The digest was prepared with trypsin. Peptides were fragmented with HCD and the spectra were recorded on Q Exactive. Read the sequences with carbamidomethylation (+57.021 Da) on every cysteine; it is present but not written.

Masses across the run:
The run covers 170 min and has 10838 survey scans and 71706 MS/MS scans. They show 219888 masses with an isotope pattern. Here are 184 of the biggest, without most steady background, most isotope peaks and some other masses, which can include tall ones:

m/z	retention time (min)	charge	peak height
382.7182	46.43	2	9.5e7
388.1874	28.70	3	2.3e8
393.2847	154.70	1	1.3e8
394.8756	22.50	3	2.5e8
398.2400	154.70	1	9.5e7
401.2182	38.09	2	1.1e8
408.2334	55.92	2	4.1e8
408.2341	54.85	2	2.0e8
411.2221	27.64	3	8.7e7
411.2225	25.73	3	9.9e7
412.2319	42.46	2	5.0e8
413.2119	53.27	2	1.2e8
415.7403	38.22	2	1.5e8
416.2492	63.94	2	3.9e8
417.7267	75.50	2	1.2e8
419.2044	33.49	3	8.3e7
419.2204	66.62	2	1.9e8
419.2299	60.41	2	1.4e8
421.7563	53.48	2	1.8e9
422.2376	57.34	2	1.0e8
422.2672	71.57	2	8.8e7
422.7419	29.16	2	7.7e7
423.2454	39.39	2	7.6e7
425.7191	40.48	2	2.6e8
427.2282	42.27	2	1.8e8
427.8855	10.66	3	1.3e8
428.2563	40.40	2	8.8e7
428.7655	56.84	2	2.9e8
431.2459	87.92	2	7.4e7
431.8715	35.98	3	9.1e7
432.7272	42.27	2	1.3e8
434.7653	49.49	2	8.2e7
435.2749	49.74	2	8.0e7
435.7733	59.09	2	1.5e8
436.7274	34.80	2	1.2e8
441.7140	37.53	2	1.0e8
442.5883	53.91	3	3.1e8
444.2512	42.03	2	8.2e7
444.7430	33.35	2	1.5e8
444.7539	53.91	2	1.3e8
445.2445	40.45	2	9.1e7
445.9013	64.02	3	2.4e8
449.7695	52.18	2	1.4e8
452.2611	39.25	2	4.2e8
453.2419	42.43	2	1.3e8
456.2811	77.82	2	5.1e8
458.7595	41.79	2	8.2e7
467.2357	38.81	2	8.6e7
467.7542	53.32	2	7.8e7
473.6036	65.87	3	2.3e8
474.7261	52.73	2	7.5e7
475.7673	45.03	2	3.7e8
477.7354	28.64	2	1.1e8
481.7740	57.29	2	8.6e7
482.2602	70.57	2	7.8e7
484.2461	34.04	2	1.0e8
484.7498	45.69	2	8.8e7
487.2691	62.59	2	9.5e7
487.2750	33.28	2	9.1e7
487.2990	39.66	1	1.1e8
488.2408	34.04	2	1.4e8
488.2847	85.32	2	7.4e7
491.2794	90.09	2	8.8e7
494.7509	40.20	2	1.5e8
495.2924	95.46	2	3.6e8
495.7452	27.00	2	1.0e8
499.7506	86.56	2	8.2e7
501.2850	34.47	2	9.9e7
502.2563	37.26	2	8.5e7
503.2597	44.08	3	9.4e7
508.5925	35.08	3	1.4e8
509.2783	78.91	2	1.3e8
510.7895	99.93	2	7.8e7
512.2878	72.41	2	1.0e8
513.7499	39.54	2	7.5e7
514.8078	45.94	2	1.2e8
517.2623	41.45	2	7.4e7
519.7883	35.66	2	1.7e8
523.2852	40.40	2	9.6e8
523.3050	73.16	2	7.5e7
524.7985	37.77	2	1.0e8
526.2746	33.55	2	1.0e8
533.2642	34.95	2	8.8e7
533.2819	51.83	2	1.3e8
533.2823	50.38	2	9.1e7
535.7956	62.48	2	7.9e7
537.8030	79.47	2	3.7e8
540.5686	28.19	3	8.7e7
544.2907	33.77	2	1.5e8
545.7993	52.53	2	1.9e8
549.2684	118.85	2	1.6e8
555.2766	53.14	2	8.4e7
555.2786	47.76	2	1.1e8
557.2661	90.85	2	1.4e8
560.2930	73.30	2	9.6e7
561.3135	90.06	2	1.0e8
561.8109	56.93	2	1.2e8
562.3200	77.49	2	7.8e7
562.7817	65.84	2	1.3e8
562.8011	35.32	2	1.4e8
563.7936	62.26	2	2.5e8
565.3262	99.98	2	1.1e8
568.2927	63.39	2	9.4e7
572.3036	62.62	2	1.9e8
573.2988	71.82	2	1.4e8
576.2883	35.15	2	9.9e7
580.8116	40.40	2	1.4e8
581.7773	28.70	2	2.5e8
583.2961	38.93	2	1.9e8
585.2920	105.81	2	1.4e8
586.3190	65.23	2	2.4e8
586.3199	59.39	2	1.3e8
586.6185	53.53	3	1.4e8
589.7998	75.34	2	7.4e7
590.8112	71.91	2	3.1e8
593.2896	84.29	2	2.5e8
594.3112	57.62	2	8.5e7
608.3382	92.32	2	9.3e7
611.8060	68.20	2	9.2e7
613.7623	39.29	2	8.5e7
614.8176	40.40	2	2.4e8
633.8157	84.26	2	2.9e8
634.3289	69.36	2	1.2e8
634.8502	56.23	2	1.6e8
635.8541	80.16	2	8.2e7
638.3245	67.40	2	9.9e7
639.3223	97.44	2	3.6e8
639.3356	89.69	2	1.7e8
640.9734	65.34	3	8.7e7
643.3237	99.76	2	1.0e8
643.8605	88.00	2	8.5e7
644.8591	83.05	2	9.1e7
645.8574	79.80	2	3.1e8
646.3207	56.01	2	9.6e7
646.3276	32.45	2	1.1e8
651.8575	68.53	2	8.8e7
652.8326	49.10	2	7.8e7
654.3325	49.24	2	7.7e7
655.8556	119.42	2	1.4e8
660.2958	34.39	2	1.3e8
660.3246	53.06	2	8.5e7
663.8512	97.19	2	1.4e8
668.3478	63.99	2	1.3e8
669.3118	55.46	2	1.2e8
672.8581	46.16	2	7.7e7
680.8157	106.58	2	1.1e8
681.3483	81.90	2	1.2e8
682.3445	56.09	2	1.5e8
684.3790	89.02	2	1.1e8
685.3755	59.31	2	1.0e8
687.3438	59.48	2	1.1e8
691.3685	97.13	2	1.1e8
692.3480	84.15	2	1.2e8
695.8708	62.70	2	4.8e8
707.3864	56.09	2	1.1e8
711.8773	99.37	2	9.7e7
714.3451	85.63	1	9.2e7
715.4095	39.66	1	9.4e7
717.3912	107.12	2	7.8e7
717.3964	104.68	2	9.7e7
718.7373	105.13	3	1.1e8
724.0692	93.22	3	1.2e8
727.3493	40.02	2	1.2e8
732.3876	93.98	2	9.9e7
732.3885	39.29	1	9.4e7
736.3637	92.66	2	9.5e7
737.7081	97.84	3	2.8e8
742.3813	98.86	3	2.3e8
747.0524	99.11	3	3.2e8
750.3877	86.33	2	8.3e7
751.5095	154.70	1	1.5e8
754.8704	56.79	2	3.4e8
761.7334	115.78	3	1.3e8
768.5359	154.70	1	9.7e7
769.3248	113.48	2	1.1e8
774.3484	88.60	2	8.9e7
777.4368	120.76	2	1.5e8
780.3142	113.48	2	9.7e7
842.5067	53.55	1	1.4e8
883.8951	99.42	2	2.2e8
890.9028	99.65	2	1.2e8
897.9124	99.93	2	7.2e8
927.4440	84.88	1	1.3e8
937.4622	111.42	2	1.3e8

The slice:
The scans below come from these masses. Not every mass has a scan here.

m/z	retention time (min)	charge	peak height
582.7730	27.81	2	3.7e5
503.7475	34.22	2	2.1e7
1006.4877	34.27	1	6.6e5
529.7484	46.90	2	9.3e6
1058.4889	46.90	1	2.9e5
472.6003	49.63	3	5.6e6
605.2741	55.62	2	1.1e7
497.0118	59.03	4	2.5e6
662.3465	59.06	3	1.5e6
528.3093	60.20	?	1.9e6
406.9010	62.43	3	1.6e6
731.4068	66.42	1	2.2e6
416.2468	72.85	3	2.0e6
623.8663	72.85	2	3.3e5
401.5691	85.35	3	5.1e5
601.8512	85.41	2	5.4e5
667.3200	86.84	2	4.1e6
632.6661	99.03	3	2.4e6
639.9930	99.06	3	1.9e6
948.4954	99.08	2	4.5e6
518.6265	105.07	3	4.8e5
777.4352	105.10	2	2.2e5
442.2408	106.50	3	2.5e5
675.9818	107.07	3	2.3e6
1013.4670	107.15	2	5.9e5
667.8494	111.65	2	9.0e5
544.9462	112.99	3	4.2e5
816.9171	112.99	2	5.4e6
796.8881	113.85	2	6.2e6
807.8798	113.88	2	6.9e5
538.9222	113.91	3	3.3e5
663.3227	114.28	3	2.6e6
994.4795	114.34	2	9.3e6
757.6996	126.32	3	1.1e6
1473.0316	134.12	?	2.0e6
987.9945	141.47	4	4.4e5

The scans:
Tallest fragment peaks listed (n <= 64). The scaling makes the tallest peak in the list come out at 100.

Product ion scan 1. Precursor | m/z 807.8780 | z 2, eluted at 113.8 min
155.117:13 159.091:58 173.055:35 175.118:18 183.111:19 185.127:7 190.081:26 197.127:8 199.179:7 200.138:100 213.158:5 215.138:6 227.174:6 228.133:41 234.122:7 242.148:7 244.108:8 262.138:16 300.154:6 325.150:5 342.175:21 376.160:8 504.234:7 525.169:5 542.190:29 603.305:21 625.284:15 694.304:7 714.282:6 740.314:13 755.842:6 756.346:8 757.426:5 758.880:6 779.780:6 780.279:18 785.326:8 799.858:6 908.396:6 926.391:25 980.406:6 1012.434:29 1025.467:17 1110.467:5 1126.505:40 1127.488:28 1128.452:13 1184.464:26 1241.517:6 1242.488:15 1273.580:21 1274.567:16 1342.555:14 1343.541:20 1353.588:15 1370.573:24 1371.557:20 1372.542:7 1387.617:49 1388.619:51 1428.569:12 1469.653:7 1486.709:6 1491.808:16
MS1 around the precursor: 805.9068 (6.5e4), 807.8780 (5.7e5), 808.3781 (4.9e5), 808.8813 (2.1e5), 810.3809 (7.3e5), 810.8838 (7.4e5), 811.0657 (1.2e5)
Possible identities:
#1 NINFTVWDVGGQDK plus a sodium ion in place of a proton (+21.982 Da), site not determined (high, 90%)
Identified fragments:
159.091	Imm-W
200.138	a2
228.133	b2
262.138	y2
325.150	b3-NH3
342.175	b3
504.234	y5
603.305	y6
694.304	y12^2
740.314	y7
926.391	y8
1012.434	b8
1025.467	y9
1126.505	y10
1273.580	y11
1387.617	y12
1388.619	y12 isotope

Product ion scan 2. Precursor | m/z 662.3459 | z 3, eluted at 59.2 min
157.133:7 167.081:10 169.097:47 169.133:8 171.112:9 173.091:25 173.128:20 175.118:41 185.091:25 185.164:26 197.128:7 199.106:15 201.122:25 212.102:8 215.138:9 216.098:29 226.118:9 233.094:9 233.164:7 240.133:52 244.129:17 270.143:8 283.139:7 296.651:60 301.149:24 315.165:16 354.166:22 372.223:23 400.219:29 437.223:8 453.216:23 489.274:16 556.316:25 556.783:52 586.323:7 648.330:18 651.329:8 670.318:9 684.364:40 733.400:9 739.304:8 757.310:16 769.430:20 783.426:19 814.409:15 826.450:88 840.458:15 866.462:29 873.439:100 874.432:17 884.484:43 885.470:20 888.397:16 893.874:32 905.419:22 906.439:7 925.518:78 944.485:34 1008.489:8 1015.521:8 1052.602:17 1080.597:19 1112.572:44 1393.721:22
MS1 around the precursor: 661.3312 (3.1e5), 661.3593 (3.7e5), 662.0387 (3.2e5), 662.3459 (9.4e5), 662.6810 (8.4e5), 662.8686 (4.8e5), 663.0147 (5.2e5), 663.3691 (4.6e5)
Possible identities:
#1 IGRIEDVTPVPTDCTRR (very high, 99%)
Identified fragments:
171.112	b2
175.118	y1
296.651	y4^2
354.166	y5^2
453.216	y7^2
651.329	y11^2
684.364	b6
783.426	b7
866.462	b8-H2O
884.484	b8
888.397	y7-NH3
905.419	y7
1052.602	a10
1080.597	b10
1393.721	b13

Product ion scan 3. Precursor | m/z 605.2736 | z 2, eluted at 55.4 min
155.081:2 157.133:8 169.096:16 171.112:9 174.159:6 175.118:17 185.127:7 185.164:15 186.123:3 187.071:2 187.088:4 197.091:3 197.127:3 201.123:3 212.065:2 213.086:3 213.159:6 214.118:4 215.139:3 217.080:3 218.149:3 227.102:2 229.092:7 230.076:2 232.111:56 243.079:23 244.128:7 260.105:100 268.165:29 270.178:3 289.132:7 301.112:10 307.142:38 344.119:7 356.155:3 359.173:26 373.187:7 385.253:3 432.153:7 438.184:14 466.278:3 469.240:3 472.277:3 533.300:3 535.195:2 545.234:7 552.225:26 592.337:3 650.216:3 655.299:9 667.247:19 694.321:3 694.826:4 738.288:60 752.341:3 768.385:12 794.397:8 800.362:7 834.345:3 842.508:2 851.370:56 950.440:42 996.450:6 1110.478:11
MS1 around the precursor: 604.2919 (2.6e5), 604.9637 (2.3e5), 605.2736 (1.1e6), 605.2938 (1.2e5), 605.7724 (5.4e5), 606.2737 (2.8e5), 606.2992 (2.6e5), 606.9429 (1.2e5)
Possible identities:
#1 VCVIADNMCK (very high, 99%)
Identified fragments:
157.133	int IA-CO
185.127	int IA
185.164	int VI-CO
187.071	int AD
213.159	int VI
230.076	int DN
232.111	a2
260.105	b2
289.132	y2-H2O
301.112	int ADN
307.142	y2
359.173	b3
373.187	int CVI
432.153	int ADNM
438.184	y3
535.195	y4-NH3
552.225	y4
667.247	y5
738.288	y6
834.345	y7-NH3
851.370	y7
950.440	y8
1110.478	y9

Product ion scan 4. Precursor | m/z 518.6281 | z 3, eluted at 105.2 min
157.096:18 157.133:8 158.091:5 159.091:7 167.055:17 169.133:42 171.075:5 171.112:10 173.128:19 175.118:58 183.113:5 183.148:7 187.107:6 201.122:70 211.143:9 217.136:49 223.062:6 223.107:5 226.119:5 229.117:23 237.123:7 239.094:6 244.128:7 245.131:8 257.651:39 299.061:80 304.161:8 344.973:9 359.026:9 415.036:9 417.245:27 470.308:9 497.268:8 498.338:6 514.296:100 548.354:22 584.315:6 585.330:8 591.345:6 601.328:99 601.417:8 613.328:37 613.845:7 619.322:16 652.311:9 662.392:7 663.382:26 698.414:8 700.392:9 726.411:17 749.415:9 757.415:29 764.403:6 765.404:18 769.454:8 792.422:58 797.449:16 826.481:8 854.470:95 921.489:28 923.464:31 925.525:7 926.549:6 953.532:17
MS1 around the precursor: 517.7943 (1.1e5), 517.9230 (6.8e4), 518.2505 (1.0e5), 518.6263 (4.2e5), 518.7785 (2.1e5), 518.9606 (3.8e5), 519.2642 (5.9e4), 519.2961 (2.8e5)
Possible identities:
#1 DVIREIAGVSPLER (high, 95%)
Identified fragments:
157.096	int GV
158.091	y1-NH3
175.118	y1
183.148	int PL-CO
187.107	a2
211.143	int PL
226.119	int GVS-H2O
244.128	int GVS
257.651	y4^2
304.161	y2
417.245	y3
497.268	y4-NH3
514.296	y4
585.330	a5
601.328	y5
613.328	b5
613.845	y11^2
698.414	a6
700.392	y6
726.411	b6
757.415	y7
769.454	a7
797.449	b7
854.470	b8
953.532	b9

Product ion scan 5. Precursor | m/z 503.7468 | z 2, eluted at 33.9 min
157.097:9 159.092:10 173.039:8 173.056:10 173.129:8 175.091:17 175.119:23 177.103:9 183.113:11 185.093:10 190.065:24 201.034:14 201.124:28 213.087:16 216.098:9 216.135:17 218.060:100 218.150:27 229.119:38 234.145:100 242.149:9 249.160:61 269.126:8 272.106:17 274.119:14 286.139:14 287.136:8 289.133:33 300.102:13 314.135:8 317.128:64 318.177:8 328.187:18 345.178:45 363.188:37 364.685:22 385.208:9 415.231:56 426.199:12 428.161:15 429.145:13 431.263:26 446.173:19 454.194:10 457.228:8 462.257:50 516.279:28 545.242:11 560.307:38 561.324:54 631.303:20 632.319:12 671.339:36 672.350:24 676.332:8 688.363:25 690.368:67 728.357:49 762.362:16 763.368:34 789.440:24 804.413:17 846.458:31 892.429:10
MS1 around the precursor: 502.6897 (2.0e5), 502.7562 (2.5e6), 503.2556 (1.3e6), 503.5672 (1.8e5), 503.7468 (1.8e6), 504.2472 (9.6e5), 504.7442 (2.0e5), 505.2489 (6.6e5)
Possible identities:
#1 CGVEVVESK (very high, 99%)
Identified fragments:
157.097	int GV
190.065	a2
201.124	int VE-CO
216.135	y2-H2O
218.060	b2
229.119	int VE
234.145	y2
286.139	int GVE
289.133	a3
317.128	b3
328.187	int VEV
345.178	y3-H2O
363.188	y3
385.208	int GVEV
428.161	b4-H2O
446.173	b4
457.228	int EVVE
462.257	y4
545.242	b5
561.324	y5
690.368	y6
789.440	y7
846.458	y8

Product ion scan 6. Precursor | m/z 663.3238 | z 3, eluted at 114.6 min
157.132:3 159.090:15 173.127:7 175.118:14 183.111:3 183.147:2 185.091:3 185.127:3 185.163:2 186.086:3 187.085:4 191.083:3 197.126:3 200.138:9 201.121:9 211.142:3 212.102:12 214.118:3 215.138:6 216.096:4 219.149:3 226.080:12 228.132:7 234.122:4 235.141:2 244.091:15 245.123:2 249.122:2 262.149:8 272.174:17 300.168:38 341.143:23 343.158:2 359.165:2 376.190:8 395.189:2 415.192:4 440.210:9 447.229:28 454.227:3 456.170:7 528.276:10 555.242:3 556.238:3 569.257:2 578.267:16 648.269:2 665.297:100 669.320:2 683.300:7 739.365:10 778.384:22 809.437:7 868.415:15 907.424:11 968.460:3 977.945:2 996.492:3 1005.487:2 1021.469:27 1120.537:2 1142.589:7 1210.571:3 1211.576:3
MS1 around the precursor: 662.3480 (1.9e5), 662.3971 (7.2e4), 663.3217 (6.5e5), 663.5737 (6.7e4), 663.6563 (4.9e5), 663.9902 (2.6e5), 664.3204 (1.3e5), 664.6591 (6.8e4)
Possible identities:
#1 IWLDPNEVNEISMANSR (very high, 99%)
Identified fragments:
159.090	Imm-W
173.127	int IS-CO
175.118	y1
183.111	int IS-H2O
186.086	int AN
201.121	int IS
212.102	int PN
214.118	int VN
216.096	int NE-CO
226.080	int NE-H2O
244.091	int NE
245.123	y2-NH3
262.149	y2
272.174	a2
300.168	b2
341.143	int PNE
343.158	int NEV
359.165	y3-NH3
376.190	y3
415.192	int WLD
440.210	int LDPN
447.229	y4
456.170	int DPNE
528.276	b4
578.267	y5
648.269	y6-NH3
665.297	y6
739.365	b6
778.384	y7
868.415	b7
907.424	y8
1021.469	y9
1120.537	y10
1210.571	b10
1211.576	b10 isotope

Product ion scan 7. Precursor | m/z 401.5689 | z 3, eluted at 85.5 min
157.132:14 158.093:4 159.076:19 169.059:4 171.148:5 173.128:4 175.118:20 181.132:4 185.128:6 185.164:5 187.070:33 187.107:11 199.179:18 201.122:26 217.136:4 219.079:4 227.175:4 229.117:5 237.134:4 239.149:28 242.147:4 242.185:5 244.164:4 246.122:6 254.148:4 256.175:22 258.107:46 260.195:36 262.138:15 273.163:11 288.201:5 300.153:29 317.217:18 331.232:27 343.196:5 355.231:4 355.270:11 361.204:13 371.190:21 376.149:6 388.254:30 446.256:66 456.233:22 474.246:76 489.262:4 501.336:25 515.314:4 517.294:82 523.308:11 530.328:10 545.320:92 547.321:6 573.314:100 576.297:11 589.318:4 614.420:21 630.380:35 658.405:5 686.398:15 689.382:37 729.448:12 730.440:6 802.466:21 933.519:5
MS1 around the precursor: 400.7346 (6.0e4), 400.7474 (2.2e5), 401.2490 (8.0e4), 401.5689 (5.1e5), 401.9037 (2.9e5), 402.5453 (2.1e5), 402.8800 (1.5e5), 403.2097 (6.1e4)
Possible identities:
#1 VRMSVLADALK (very high, 99%)
Identified fragments:
157.132	int LA-CO
159.076	int AD-CO
185.128	int LA
187.070	int AD
187.107	int SV
219.079	int MS
239.149	b2-NH3
242.185	y2-H2O
256.175	b2
258.107	int ADA
260.195	y2
300.153	int LAD
331.232	y3
371.190	int LADA
446.256	y4
456.233	b4-H2O
474.246	b4
517.294	y5
545.320	a5
573.314	b5
630.380	y6
658.405	a6
686.398	b6
729.448	y7

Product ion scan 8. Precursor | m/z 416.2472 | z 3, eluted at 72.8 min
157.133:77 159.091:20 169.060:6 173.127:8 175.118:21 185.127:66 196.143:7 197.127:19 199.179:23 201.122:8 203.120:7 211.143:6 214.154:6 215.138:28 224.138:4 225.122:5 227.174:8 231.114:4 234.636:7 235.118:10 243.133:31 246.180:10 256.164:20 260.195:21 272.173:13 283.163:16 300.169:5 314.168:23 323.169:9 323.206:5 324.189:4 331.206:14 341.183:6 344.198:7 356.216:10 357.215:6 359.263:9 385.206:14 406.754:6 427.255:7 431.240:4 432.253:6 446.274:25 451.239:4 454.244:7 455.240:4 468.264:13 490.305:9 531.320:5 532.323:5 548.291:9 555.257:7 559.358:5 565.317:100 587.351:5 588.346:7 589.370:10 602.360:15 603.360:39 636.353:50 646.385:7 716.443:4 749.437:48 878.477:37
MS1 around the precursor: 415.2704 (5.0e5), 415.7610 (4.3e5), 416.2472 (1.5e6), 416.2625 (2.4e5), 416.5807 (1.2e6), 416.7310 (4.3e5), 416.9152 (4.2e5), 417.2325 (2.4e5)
Possible identities:
#1 IAALELAPHGVR (very high, 99%)
Identified fragments:
157.133	a2
175.118	y1
185.127	b2
215.138	int LE-CO
225.122	int LE-H2O
234.636	y4^2
235.118	int PH
243.133	int LE
256.164	b3
283.163	y5^2
314.168	int ALE
331.206	y3
356.216	int LEL
385.206	int AALE
427.255	int ALEL
451.239	y4-NH3
468.264	y4
548.291	y5-NH3
565.317	y5
636.353	y6
749.437	y7
878.477	y8

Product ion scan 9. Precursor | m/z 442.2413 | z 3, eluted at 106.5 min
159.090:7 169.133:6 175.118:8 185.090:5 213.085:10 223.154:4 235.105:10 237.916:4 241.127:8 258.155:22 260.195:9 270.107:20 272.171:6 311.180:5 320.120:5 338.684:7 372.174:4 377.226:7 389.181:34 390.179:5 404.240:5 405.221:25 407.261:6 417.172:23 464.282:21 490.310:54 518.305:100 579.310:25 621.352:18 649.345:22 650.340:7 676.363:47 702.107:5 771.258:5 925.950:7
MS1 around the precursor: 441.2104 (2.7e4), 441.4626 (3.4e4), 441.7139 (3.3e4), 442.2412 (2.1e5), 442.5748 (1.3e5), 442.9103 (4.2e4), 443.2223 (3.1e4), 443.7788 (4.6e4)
Possible identities:
#1 TRFLMPDGFLK (very high, 99%)
Identified fragments:
185.090	int PD-CO
213.085	int PD
241.127	b2-NH3
258.155	b2
260.195	y2
270.107	int PDG
320.120	int DGF
338.684	y6^2
377.226	a3
405.221	b3
407.261	y3
417.172	int PDGF
464.282	y4
490.310	a4
518.305	b4
579.310	y5
621.352	a5
649.345	b5
676.363	y6

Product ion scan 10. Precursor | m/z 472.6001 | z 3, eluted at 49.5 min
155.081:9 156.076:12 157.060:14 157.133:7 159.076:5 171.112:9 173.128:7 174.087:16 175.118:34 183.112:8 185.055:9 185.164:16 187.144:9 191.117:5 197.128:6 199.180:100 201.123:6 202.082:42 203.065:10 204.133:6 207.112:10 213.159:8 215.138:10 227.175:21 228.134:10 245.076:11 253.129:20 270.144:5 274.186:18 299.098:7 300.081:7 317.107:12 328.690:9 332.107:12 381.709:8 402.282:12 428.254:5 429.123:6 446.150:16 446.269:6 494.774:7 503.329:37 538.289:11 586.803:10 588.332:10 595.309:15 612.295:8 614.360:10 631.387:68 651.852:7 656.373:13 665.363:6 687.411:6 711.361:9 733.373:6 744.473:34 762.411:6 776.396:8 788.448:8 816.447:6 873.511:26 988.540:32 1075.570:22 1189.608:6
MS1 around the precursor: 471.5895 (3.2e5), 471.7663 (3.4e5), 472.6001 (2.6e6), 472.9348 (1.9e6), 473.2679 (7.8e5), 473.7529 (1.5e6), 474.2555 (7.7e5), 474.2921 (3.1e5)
Possible identities:
#1 IINSDEIQSK(+14.02)VR (low, 55%)
#2 something unlisted (low, 45%)
Identified fragments:
174.087	int NS-CO
175.118	y1
185.055	int SD-H2O
199.180	a2
202.082	int NS
203.065	int SD
227.175	b2
228.134	int IN
245.076	int DE
274.186	y2
299.098	int NSD-H2O
317.107	int NSD
332.107	int SDE
446.150	int NSDE
494.774	y8^2
503.329	y4
538.289	y9^2
586.803	y10-NH3^2
595.309	y10^2
614.360	y5-NH3
631.387	y5
651.852	y11^2
744.473	y6
873.511	y7
988.540	y8
1075.570	y9
1189.608	y10

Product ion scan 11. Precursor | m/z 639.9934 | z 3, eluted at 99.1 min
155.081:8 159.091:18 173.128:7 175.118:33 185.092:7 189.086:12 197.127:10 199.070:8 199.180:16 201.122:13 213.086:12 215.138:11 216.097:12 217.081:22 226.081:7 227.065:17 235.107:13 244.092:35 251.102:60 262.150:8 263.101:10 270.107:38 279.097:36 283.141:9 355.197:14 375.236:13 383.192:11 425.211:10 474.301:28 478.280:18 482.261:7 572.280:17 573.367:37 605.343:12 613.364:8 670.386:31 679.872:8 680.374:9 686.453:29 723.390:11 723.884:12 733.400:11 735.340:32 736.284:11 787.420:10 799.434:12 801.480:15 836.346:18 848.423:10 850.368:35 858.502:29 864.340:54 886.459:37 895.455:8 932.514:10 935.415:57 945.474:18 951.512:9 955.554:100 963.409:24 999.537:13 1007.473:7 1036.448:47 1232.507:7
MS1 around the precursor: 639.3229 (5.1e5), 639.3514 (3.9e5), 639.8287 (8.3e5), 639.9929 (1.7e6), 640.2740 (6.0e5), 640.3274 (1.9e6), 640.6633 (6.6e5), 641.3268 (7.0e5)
Possible identities: none found

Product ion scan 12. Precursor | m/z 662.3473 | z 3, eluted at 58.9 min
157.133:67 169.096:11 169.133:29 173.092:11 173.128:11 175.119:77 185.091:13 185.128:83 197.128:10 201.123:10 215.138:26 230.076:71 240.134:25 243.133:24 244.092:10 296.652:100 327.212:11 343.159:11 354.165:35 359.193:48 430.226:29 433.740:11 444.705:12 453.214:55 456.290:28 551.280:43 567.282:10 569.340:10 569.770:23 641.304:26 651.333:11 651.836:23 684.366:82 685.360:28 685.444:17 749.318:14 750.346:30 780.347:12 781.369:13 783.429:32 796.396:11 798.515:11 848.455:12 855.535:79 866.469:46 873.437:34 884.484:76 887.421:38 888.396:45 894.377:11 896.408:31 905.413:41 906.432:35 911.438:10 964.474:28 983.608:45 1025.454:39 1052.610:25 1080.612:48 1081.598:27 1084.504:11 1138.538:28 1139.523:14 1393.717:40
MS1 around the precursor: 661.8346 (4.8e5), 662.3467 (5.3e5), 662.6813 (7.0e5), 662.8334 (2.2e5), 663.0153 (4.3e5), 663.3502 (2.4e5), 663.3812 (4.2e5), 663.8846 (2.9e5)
The same precursor as scan 2 and at about the same time. The peaks in common include scan 2's b10, b13, y1, y4^2, y5^2, y7, y7^2 and y11^2.
Possible identities:
#1 IGRIEDVTPVPTDCTRR (very high, 99%)
Identified fragments:
169.133	int PV-CO
173.128	int VT-CO
175.119	y1
197.128	int PV
201.123	int VT
215.138	int IE-CO
243.133	int IE
296.652	y4^2
327.212	b3
354.165	y5^2
433.740	b8-H2O^2
444.705	y7-NH3^2
453.214	y7^2
551.280	y9^2
569.340	b5
651.333	y11^2
684.366	b6
783.429	b7
866.469	b8-H2O
884.484	b8
887.421	y7-H2O
888.396	y7-NH3
905.413	y7
1052.610	a10
1080.612	b10
1084.504	y9-NH3
1393.717	b13

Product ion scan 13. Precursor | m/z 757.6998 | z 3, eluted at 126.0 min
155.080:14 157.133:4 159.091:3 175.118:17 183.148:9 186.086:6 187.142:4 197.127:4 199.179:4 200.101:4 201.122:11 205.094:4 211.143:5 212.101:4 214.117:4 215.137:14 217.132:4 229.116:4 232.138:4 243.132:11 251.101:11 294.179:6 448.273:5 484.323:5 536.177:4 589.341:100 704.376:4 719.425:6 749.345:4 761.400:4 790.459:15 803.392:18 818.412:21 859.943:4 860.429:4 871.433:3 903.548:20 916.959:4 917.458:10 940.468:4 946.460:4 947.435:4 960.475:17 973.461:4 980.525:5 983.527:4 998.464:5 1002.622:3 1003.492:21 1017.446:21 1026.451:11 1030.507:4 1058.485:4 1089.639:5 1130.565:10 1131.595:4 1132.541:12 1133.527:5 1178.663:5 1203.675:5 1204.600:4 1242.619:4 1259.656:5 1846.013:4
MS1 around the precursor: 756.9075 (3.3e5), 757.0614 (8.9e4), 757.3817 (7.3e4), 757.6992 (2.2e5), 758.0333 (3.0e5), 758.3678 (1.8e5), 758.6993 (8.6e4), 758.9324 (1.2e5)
Possible identities: unidentified

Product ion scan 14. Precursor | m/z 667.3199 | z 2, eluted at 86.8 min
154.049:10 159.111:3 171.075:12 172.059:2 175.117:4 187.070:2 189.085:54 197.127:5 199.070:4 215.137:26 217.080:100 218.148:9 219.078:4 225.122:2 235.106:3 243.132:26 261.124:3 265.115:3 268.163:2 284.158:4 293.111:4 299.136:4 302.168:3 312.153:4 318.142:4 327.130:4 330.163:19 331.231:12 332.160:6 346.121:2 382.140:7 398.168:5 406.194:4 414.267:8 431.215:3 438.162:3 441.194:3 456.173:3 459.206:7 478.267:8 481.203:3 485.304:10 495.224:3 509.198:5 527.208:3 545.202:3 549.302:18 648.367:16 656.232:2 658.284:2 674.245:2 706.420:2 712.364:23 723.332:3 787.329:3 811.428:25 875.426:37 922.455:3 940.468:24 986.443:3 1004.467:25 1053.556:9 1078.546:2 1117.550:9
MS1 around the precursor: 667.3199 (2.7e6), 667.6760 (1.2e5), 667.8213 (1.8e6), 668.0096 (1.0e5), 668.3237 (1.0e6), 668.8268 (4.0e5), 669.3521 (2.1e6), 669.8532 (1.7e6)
Possible identities:
#1 SEIEYYAM(+15.99)LAK (very high, 99%)
Identified fragments:
189.085	a2
199.070	b2-H2O
215.137	int EI-CO
217.080	b2
218.148	y2
219.078	int AM(+15.99)
225.122	int EI-H2O
235.106	int YA
243.132	int EI
261.124	int M(+15.99)L
265.115	int EY-CO
293.111	int EY
299.136	int YY-CO
302.168	a3
312.153	b3-H2O
327.130	int YY
330.163	b3
331.231	y3
332.160	int AM(+15.99)L
382.140	int YAM(+15.99)
398.168	int YYA
406.194	int IEY
414.267	y4-CH4SO
438.162	int EYY-H2O
441.194	b4-H2O
456.173	int EYY
459.206	b4
478.267	y4
485.304	y5-CH4SO
495.224	int YAM(+15.99)L
527.208	int EYYA
545.202	int YYAM(+15.99)
549.302	y5
648.367	y6-CH4SO
712.364	y6
811.428	y7-CH4SO
875.426	y7
940.468	y8-CH4SO
1004.467	y8
1053.556	y9-CH4SO
1117.550	y9

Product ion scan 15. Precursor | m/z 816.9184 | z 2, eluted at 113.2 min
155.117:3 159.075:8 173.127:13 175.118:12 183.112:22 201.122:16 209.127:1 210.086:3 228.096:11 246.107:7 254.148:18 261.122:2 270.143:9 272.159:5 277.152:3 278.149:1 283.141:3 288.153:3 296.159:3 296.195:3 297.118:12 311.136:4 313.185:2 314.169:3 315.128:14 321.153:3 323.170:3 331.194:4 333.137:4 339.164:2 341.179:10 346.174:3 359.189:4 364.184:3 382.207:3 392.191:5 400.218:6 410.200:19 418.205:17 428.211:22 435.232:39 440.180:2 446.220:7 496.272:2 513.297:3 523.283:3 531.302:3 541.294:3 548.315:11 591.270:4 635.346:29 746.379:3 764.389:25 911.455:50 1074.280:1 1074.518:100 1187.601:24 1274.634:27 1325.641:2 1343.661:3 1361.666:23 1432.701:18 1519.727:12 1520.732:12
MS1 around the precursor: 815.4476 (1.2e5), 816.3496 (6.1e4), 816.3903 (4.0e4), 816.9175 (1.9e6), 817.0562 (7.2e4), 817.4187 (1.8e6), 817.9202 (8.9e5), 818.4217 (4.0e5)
Possible identities:
#1 ISASSIYFESLPYR (very high, 99%)
Identified fragments:
159.075	int SA
173.127	a2
175.118	y1
183.112	b2-H2O
201.122	b2
228.096	int SAS-H2O
246.107	int SAS
254.148	b3-H2O
261.122	int PY
270.143	int SSI-H2O
272.159	b3
277.152	int IY
283.141	int YF-CO
288.153	int SSI
311.136	int YF
321.153	y2-NH3
331.194	a4
333.137	int SASS
341.179	b4-H2O
346.174	int SIY-H2O
359.189	b4
364.184	int SIY
418.205	y3-NH3
428.211	b5-H2O
435.232	y3
440.180	int YFE
446.220	b5
541.294	b6-H2O
548.315	y4
635.346	y5
746.379	y6-H2O
764.389	y6
911.455	y7
1074.518	y8
1187.601	y9
1274.634	y10
1343.661	y11-H2O
1361.666	y11
1432.701	y12
1519.727	y13
1520.732	y13 isotope

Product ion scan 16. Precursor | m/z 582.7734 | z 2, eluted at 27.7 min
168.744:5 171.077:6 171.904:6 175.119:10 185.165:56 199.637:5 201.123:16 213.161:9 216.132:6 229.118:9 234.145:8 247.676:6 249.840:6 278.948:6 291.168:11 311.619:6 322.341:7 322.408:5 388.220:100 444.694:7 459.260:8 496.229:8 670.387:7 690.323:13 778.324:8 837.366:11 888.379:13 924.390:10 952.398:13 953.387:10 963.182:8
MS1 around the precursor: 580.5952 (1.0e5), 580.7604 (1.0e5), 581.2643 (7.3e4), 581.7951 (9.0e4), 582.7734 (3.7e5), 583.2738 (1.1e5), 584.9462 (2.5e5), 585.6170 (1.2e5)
Possible identities:
#1 VLDM(+15.99)CAAPGSK (high, 95%)
Identified fragments:
185.165	a2
201.123	int LD-CO
213.161	b2
216.132	y2-H2O
229.118	int LD
234.145	y2
291.168	y3
388.220	y4
459.260	y5
690.323	y7
837.366	y8
952.398	y9

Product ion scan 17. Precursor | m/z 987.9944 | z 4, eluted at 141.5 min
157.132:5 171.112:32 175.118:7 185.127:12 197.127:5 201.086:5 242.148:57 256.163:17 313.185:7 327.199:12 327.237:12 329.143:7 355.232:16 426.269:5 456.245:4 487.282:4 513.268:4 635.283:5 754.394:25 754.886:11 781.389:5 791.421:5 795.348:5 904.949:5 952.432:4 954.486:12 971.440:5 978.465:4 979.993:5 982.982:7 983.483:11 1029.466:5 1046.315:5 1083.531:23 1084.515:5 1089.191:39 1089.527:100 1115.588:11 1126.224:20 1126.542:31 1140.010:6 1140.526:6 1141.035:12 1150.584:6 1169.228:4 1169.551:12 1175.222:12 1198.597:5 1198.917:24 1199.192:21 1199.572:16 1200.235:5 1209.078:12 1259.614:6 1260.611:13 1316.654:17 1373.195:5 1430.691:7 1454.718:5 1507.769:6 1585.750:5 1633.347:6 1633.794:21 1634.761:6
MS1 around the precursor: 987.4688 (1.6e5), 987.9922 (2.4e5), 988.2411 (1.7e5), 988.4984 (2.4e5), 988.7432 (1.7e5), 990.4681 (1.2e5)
Possible identities:
#1 VASLAELPCTYILTHDSIGVGEDGPTHQPVE(+14.02)TTASLR (very low, 35%)
#2 something unlisted (moderate, 65%)
Identified fragments:
171.112	b2
175.118	y1
327.199	int IGVG
635.283	int PCTYI
754.394	y14^2
791.421	y7
904.949	y17^2
954.486	y18^2
982.982	y19^2
983.483	p-H2O^4
1089.191	y30^3
1089.527	y30^3 isotope
1115.588	y10
1209.078	y23^2
1259.614	y24^2
1507.769	y14

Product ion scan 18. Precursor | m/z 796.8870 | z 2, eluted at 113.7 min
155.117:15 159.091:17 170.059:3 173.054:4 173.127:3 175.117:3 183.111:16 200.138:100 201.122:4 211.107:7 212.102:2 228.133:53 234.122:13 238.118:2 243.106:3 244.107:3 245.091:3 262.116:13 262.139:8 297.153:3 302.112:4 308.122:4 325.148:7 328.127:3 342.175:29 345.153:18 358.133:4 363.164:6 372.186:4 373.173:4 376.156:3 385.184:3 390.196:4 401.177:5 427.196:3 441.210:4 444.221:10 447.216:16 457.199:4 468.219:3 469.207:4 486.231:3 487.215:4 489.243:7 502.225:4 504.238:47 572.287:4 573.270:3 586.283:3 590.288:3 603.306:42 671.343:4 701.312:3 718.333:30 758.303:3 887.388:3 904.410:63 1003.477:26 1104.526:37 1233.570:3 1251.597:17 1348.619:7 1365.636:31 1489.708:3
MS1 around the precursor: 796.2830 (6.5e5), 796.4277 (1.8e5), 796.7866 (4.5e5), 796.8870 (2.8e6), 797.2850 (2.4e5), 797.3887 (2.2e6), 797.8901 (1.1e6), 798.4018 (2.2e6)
Against scan 1, this peptide measures about 21.98 Da lighter. The peaks in common include that scan's b2, b3, y2, y5 and y6. Moved by the same mass: scan 1's y7 to 718.333, y8 to 904.410, y9 to 1003.477, y10 to 1104.526, y11 to 1251.597.
Possible identities:
#1 NINFTVWDVGGQDK (very high, 99%)
Identified fragments:
159.091	Imm-W
173.127	int TV-CO
183.111	int TV-H2O
200.138	a2
201.122	int TV
211.107	b2-NH3
228.133	b2
234.122	int NF-CO
243.106	int GGQ
262.116	int NF
262.139	y2
302.112	int WD
325.148	b3-NH3
342.175	b3
345.153	int NFT-H2O
358.133	int GGQD
363.164	int NFT
372.186	y3-H2O
373.173	y3-NH3
390.196	y3
401.177	int VWD
447.216	y4
486.231	y5-H2O
487.215	y5-NH3
489.243	b4
502.225	int TVWD
504.238	y5
586.283	y6-NH3
590.288	b5
603.306	y6
671.343	b6-H2O
701.312	y7-NH3
718.333	y7
887.388	y8-NH3
904.410	y8
1003.477	y9
1104.526	y10
1251.597	y11
1348.619	y12-NH3
1365.636	y12

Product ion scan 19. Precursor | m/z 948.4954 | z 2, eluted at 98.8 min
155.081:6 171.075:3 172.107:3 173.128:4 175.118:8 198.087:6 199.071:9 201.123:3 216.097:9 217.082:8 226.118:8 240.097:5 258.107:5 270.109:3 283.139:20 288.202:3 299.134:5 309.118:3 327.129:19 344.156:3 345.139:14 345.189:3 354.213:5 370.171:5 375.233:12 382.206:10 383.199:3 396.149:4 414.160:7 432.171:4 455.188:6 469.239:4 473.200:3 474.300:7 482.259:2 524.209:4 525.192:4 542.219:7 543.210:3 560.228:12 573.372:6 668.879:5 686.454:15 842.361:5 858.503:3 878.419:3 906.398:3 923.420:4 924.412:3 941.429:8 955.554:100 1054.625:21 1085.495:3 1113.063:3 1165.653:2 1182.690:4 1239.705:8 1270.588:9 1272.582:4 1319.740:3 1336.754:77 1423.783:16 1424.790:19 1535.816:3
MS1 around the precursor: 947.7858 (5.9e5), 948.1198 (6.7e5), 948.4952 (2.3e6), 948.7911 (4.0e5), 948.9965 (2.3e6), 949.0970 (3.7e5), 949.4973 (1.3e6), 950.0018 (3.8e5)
Possible identities:
#1 GASEQSPGQVPGDVIVSLR (very high, 98%)
Identified fragments:
155.081	int PG
173.128	int SL-CO
175.118	y1
198.087	b3-H2O
199.071	int SE-H2O
201.123	int SL
216.097	b3
217.082	int SE
240.097	int EQ-H2O
258.107	int EQ
270.109	int PGD
283.139	int PGQ
288.202	y2
327.129	b4-H2O
345.139	b4
370.171	int QSPG
375.233	y3
382.206	int PGQV
432.171	int SEQS
455.188	b5-H2O
473.200	b5
474.300	y4
482.259	int PGDVI
542.219	b6-H2O
560.228	b6
668.879	y13^2
686.454	y6
842.361	b9
858.503	y8
923.420	b10-H2O
941.429	b10
955.554	y9
1054.625	y10
1165.653	y11-NH3
1182.690	y11
1239.705	y12
1336.754	y13
1423.783	y14
1424.790	y14 isotope

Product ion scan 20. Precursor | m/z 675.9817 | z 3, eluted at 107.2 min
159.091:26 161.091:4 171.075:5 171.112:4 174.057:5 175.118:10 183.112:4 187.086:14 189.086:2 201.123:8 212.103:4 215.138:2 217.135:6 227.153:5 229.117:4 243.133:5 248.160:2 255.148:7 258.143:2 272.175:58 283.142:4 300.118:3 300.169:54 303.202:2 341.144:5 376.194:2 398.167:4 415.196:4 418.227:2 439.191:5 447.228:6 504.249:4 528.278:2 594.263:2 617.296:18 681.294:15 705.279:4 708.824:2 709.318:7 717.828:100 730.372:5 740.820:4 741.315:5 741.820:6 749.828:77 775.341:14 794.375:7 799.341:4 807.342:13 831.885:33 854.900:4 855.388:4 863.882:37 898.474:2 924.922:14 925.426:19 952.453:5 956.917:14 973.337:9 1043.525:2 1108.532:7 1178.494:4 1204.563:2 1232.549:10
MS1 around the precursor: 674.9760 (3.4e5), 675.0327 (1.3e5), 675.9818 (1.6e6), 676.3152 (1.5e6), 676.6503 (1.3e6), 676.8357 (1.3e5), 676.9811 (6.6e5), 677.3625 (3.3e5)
Against scan 6, this peptide measures about 37.97 Da heavier. Recurring here: that scan's b2, b4, y1, y3 and y4.
Possible identities:
#1 IWLDPNEVNEISM(+15.99)ANSR with a sodium ion in place of a proton (+21.982 Da) (unlocalised) (high, 90%)
Identified fragments:
159.091	Imm-W
175.118	y1
183.112	int IS-H2O
201.123	int IS
212.103	int PN
215.138	int EI-CO
229.117	int LD
243.133	int EI
272.175	a2
300.169	b2
376.194	y3
415.196	int WLD
447.228	y4
528.278	b4
594.263	y5
617.296	y6-CH4SO
681.294	y6
705.279	int PNE(+21.98)VNE
717.828	y13-CH4SO^2
740.820	y13-H2O^2
741.315	y13-NH3^2
741.820	y13-NH3^2 isotope
749.828	y13^2
775.341	y14-CH4SO^2
794.375	y7
807.342	y14^2
831.885	y15-CH4SO^2
863.882	y15^2
924.922	y16-CH4SO^2
925.426	y16-CH4SO^2 isotope
956.917	y16^2
1232.549	b10

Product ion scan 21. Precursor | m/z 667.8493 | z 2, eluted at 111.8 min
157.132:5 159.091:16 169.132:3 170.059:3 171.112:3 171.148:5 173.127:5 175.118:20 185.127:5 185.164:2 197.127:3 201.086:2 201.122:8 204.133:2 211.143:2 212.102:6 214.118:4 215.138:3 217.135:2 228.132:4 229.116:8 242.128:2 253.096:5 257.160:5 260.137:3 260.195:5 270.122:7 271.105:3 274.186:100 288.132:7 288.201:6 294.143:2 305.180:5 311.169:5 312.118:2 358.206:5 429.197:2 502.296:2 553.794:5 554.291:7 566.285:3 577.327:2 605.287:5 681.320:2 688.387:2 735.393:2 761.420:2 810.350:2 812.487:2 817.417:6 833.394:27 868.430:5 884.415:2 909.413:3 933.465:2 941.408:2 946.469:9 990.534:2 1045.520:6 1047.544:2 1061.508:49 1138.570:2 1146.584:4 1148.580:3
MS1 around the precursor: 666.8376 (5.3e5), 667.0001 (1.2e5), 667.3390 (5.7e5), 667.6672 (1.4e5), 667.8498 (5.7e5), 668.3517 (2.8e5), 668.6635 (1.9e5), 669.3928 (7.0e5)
Possible identities: unidentified

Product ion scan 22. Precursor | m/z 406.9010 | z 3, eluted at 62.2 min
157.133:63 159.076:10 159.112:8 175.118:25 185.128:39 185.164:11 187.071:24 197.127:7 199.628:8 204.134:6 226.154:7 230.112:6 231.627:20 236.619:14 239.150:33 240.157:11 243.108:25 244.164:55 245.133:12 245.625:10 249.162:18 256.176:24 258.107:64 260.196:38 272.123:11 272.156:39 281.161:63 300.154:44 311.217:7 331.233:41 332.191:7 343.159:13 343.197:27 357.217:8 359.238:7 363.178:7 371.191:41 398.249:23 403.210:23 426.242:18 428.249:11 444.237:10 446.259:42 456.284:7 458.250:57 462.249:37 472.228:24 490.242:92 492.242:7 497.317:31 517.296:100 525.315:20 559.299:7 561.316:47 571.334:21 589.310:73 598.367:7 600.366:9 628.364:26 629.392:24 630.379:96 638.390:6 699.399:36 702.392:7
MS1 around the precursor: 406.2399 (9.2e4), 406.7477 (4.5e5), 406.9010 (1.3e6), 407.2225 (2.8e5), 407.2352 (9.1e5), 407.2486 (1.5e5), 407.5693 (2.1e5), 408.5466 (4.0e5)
Against scan 7, this peptide measures about 16.00 Da heavier. The peaks in common include that scan's b2, y2, y3, y4, y5 and y6. Moved by the same mass: scan 7's b4 to 490.242, b5 to 589.310, b6 to 702.392.
Possible identities:
#1 VRM(+15.99)SVLADALK (very high, 99%)
Identified fragments:
236.619	b4-H2O^2
239.150	b2-NH3
245.625	b4^2
256.176	b2
258.107	int ADA
260.196	y2
300.154	int LAD
331.233	y3
371.191	int LADA
403.210	b3
426.242	b4-CH4SO
428.249	y4-H2O
446.259	y4
462.249	a4
472.228	b4-H2O
490.242	b4
517.296	y5
525.315	b5-CH4SO
561.316	a5
589.310	b5
630.379	y6
702.392	b6

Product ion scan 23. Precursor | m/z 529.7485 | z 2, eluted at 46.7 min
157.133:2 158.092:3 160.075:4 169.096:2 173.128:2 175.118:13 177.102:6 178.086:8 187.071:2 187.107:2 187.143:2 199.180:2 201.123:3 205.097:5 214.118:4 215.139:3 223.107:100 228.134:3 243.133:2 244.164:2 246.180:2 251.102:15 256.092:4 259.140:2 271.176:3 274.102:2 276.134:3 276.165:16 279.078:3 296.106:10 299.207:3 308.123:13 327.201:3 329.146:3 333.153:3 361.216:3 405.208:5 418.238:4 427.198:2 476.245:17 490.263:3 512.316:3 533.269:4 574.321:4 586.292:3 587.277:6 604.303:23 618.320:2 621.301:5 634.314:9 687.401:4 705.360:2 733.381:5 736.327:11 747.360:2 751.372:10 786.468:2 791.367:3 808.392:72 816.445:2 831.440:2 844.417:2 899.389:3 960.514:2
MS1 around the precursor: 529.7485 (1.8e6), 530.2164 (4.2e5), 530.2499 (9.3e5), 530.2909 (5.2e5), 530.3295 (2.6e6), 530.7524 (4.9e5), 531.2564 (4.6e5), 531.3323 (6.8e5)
Possible identities:
#1 SYGFQAETR (very high, 99%)
Identified fragments:
158.092	y1-NH3
175.118	y1
177.102	int GF-CO
205.097	int GF
223.107	a2
251.102	b2
259.140	y2-NH3
276.134	int FQ
276.165	y2
308.123	b3
329.146	int QAE
333.153	int GFQ
405.208	y3
476.245	y4
586.292	y5-H2O
587.277	y5-NH3
604.303	y5
751.372	y6
791.367	y7-NH3
808.392	y7

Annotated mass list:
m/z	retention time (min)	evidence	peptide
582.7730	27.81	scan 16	VLDM(+15.99)CAAPGSK
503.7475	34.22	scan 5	CGVEVVESK
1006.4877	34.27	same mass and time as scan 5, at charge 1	CGVEVVESK
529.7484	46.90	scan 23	SYGFQAETR
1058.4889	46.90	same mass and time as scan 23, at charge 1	SYGFQAETR
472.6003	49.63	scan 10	IINSDEIQSK(+14.02)VR (uncertain)
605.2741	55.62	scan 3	VCVIADNMCK
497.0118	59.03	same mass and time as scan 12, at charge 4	IGRIEDVTPVPTDCTRR
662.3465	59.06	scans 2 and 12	IGRIEDVTPVPTDCTRR
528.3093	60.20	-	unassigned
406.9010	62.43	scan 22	VRM(+15.99)SVLADALK
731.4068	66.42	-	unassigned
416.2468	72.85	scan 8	IAALELAPHGVR
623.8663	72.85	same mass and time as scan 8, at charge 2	IAALELAPHGVR
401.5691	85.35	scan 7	VRMSVLADALK
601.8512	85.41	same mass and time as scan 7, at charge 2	VRMSVLADALK
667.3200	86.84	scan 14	SEIEYYAM(+15.99)LAK
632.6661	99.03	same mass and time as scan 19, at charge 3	GASEQSPGQVPGDVIVSLR
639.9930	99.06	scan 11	unassigned
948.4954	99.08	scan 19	GASEQSPGQVPGDVIVSLR
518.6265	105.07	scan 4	DVIREIAGVSPLER
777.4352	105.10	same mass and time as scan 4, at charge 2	DVIREIAGVSPLER
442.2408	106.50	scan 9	TRFLMPDGFLK
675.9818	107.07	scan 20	IWLDPNEVNEISM(+15.99)ANSR plus a sodium ion in place of a proton (+21.982 Da), site not determined
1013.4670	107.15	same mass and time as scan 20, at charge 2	IWLDPNEVNEISM(+15.99)ANSR with a sodium ion in place of a proton (+21.982 Da); the site is not settled
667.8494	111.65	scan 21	unassigned
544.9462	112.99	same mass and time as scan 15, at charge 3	ISASSIYFESLPYR
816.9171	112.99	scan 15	ISASSIYFESLPYR
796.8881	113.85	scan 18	NINFTVWDVGGQDK
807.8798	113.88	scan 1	NINFTVWDVGGQDK and a sodium ion in place of a proton (+21.982 Da), position not fixed by the fragments
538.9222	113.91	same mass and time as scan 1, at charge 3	NINFTVWDVGGQDK, carrying a sodium ion in place of a proton (+21.982 Da) at an undetermined site
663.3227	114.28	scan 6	IWLDPNEVNEISMANSR
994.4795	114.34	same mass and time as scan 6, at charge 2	IWLDPNEVNEISMANSR
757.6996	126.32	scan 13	unassigned
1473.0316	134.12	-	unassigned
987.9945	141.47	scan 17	VASLAELPCTYILTHDSIGVGEDGPTHQPVE(+14.02)TTASLR (only a guess)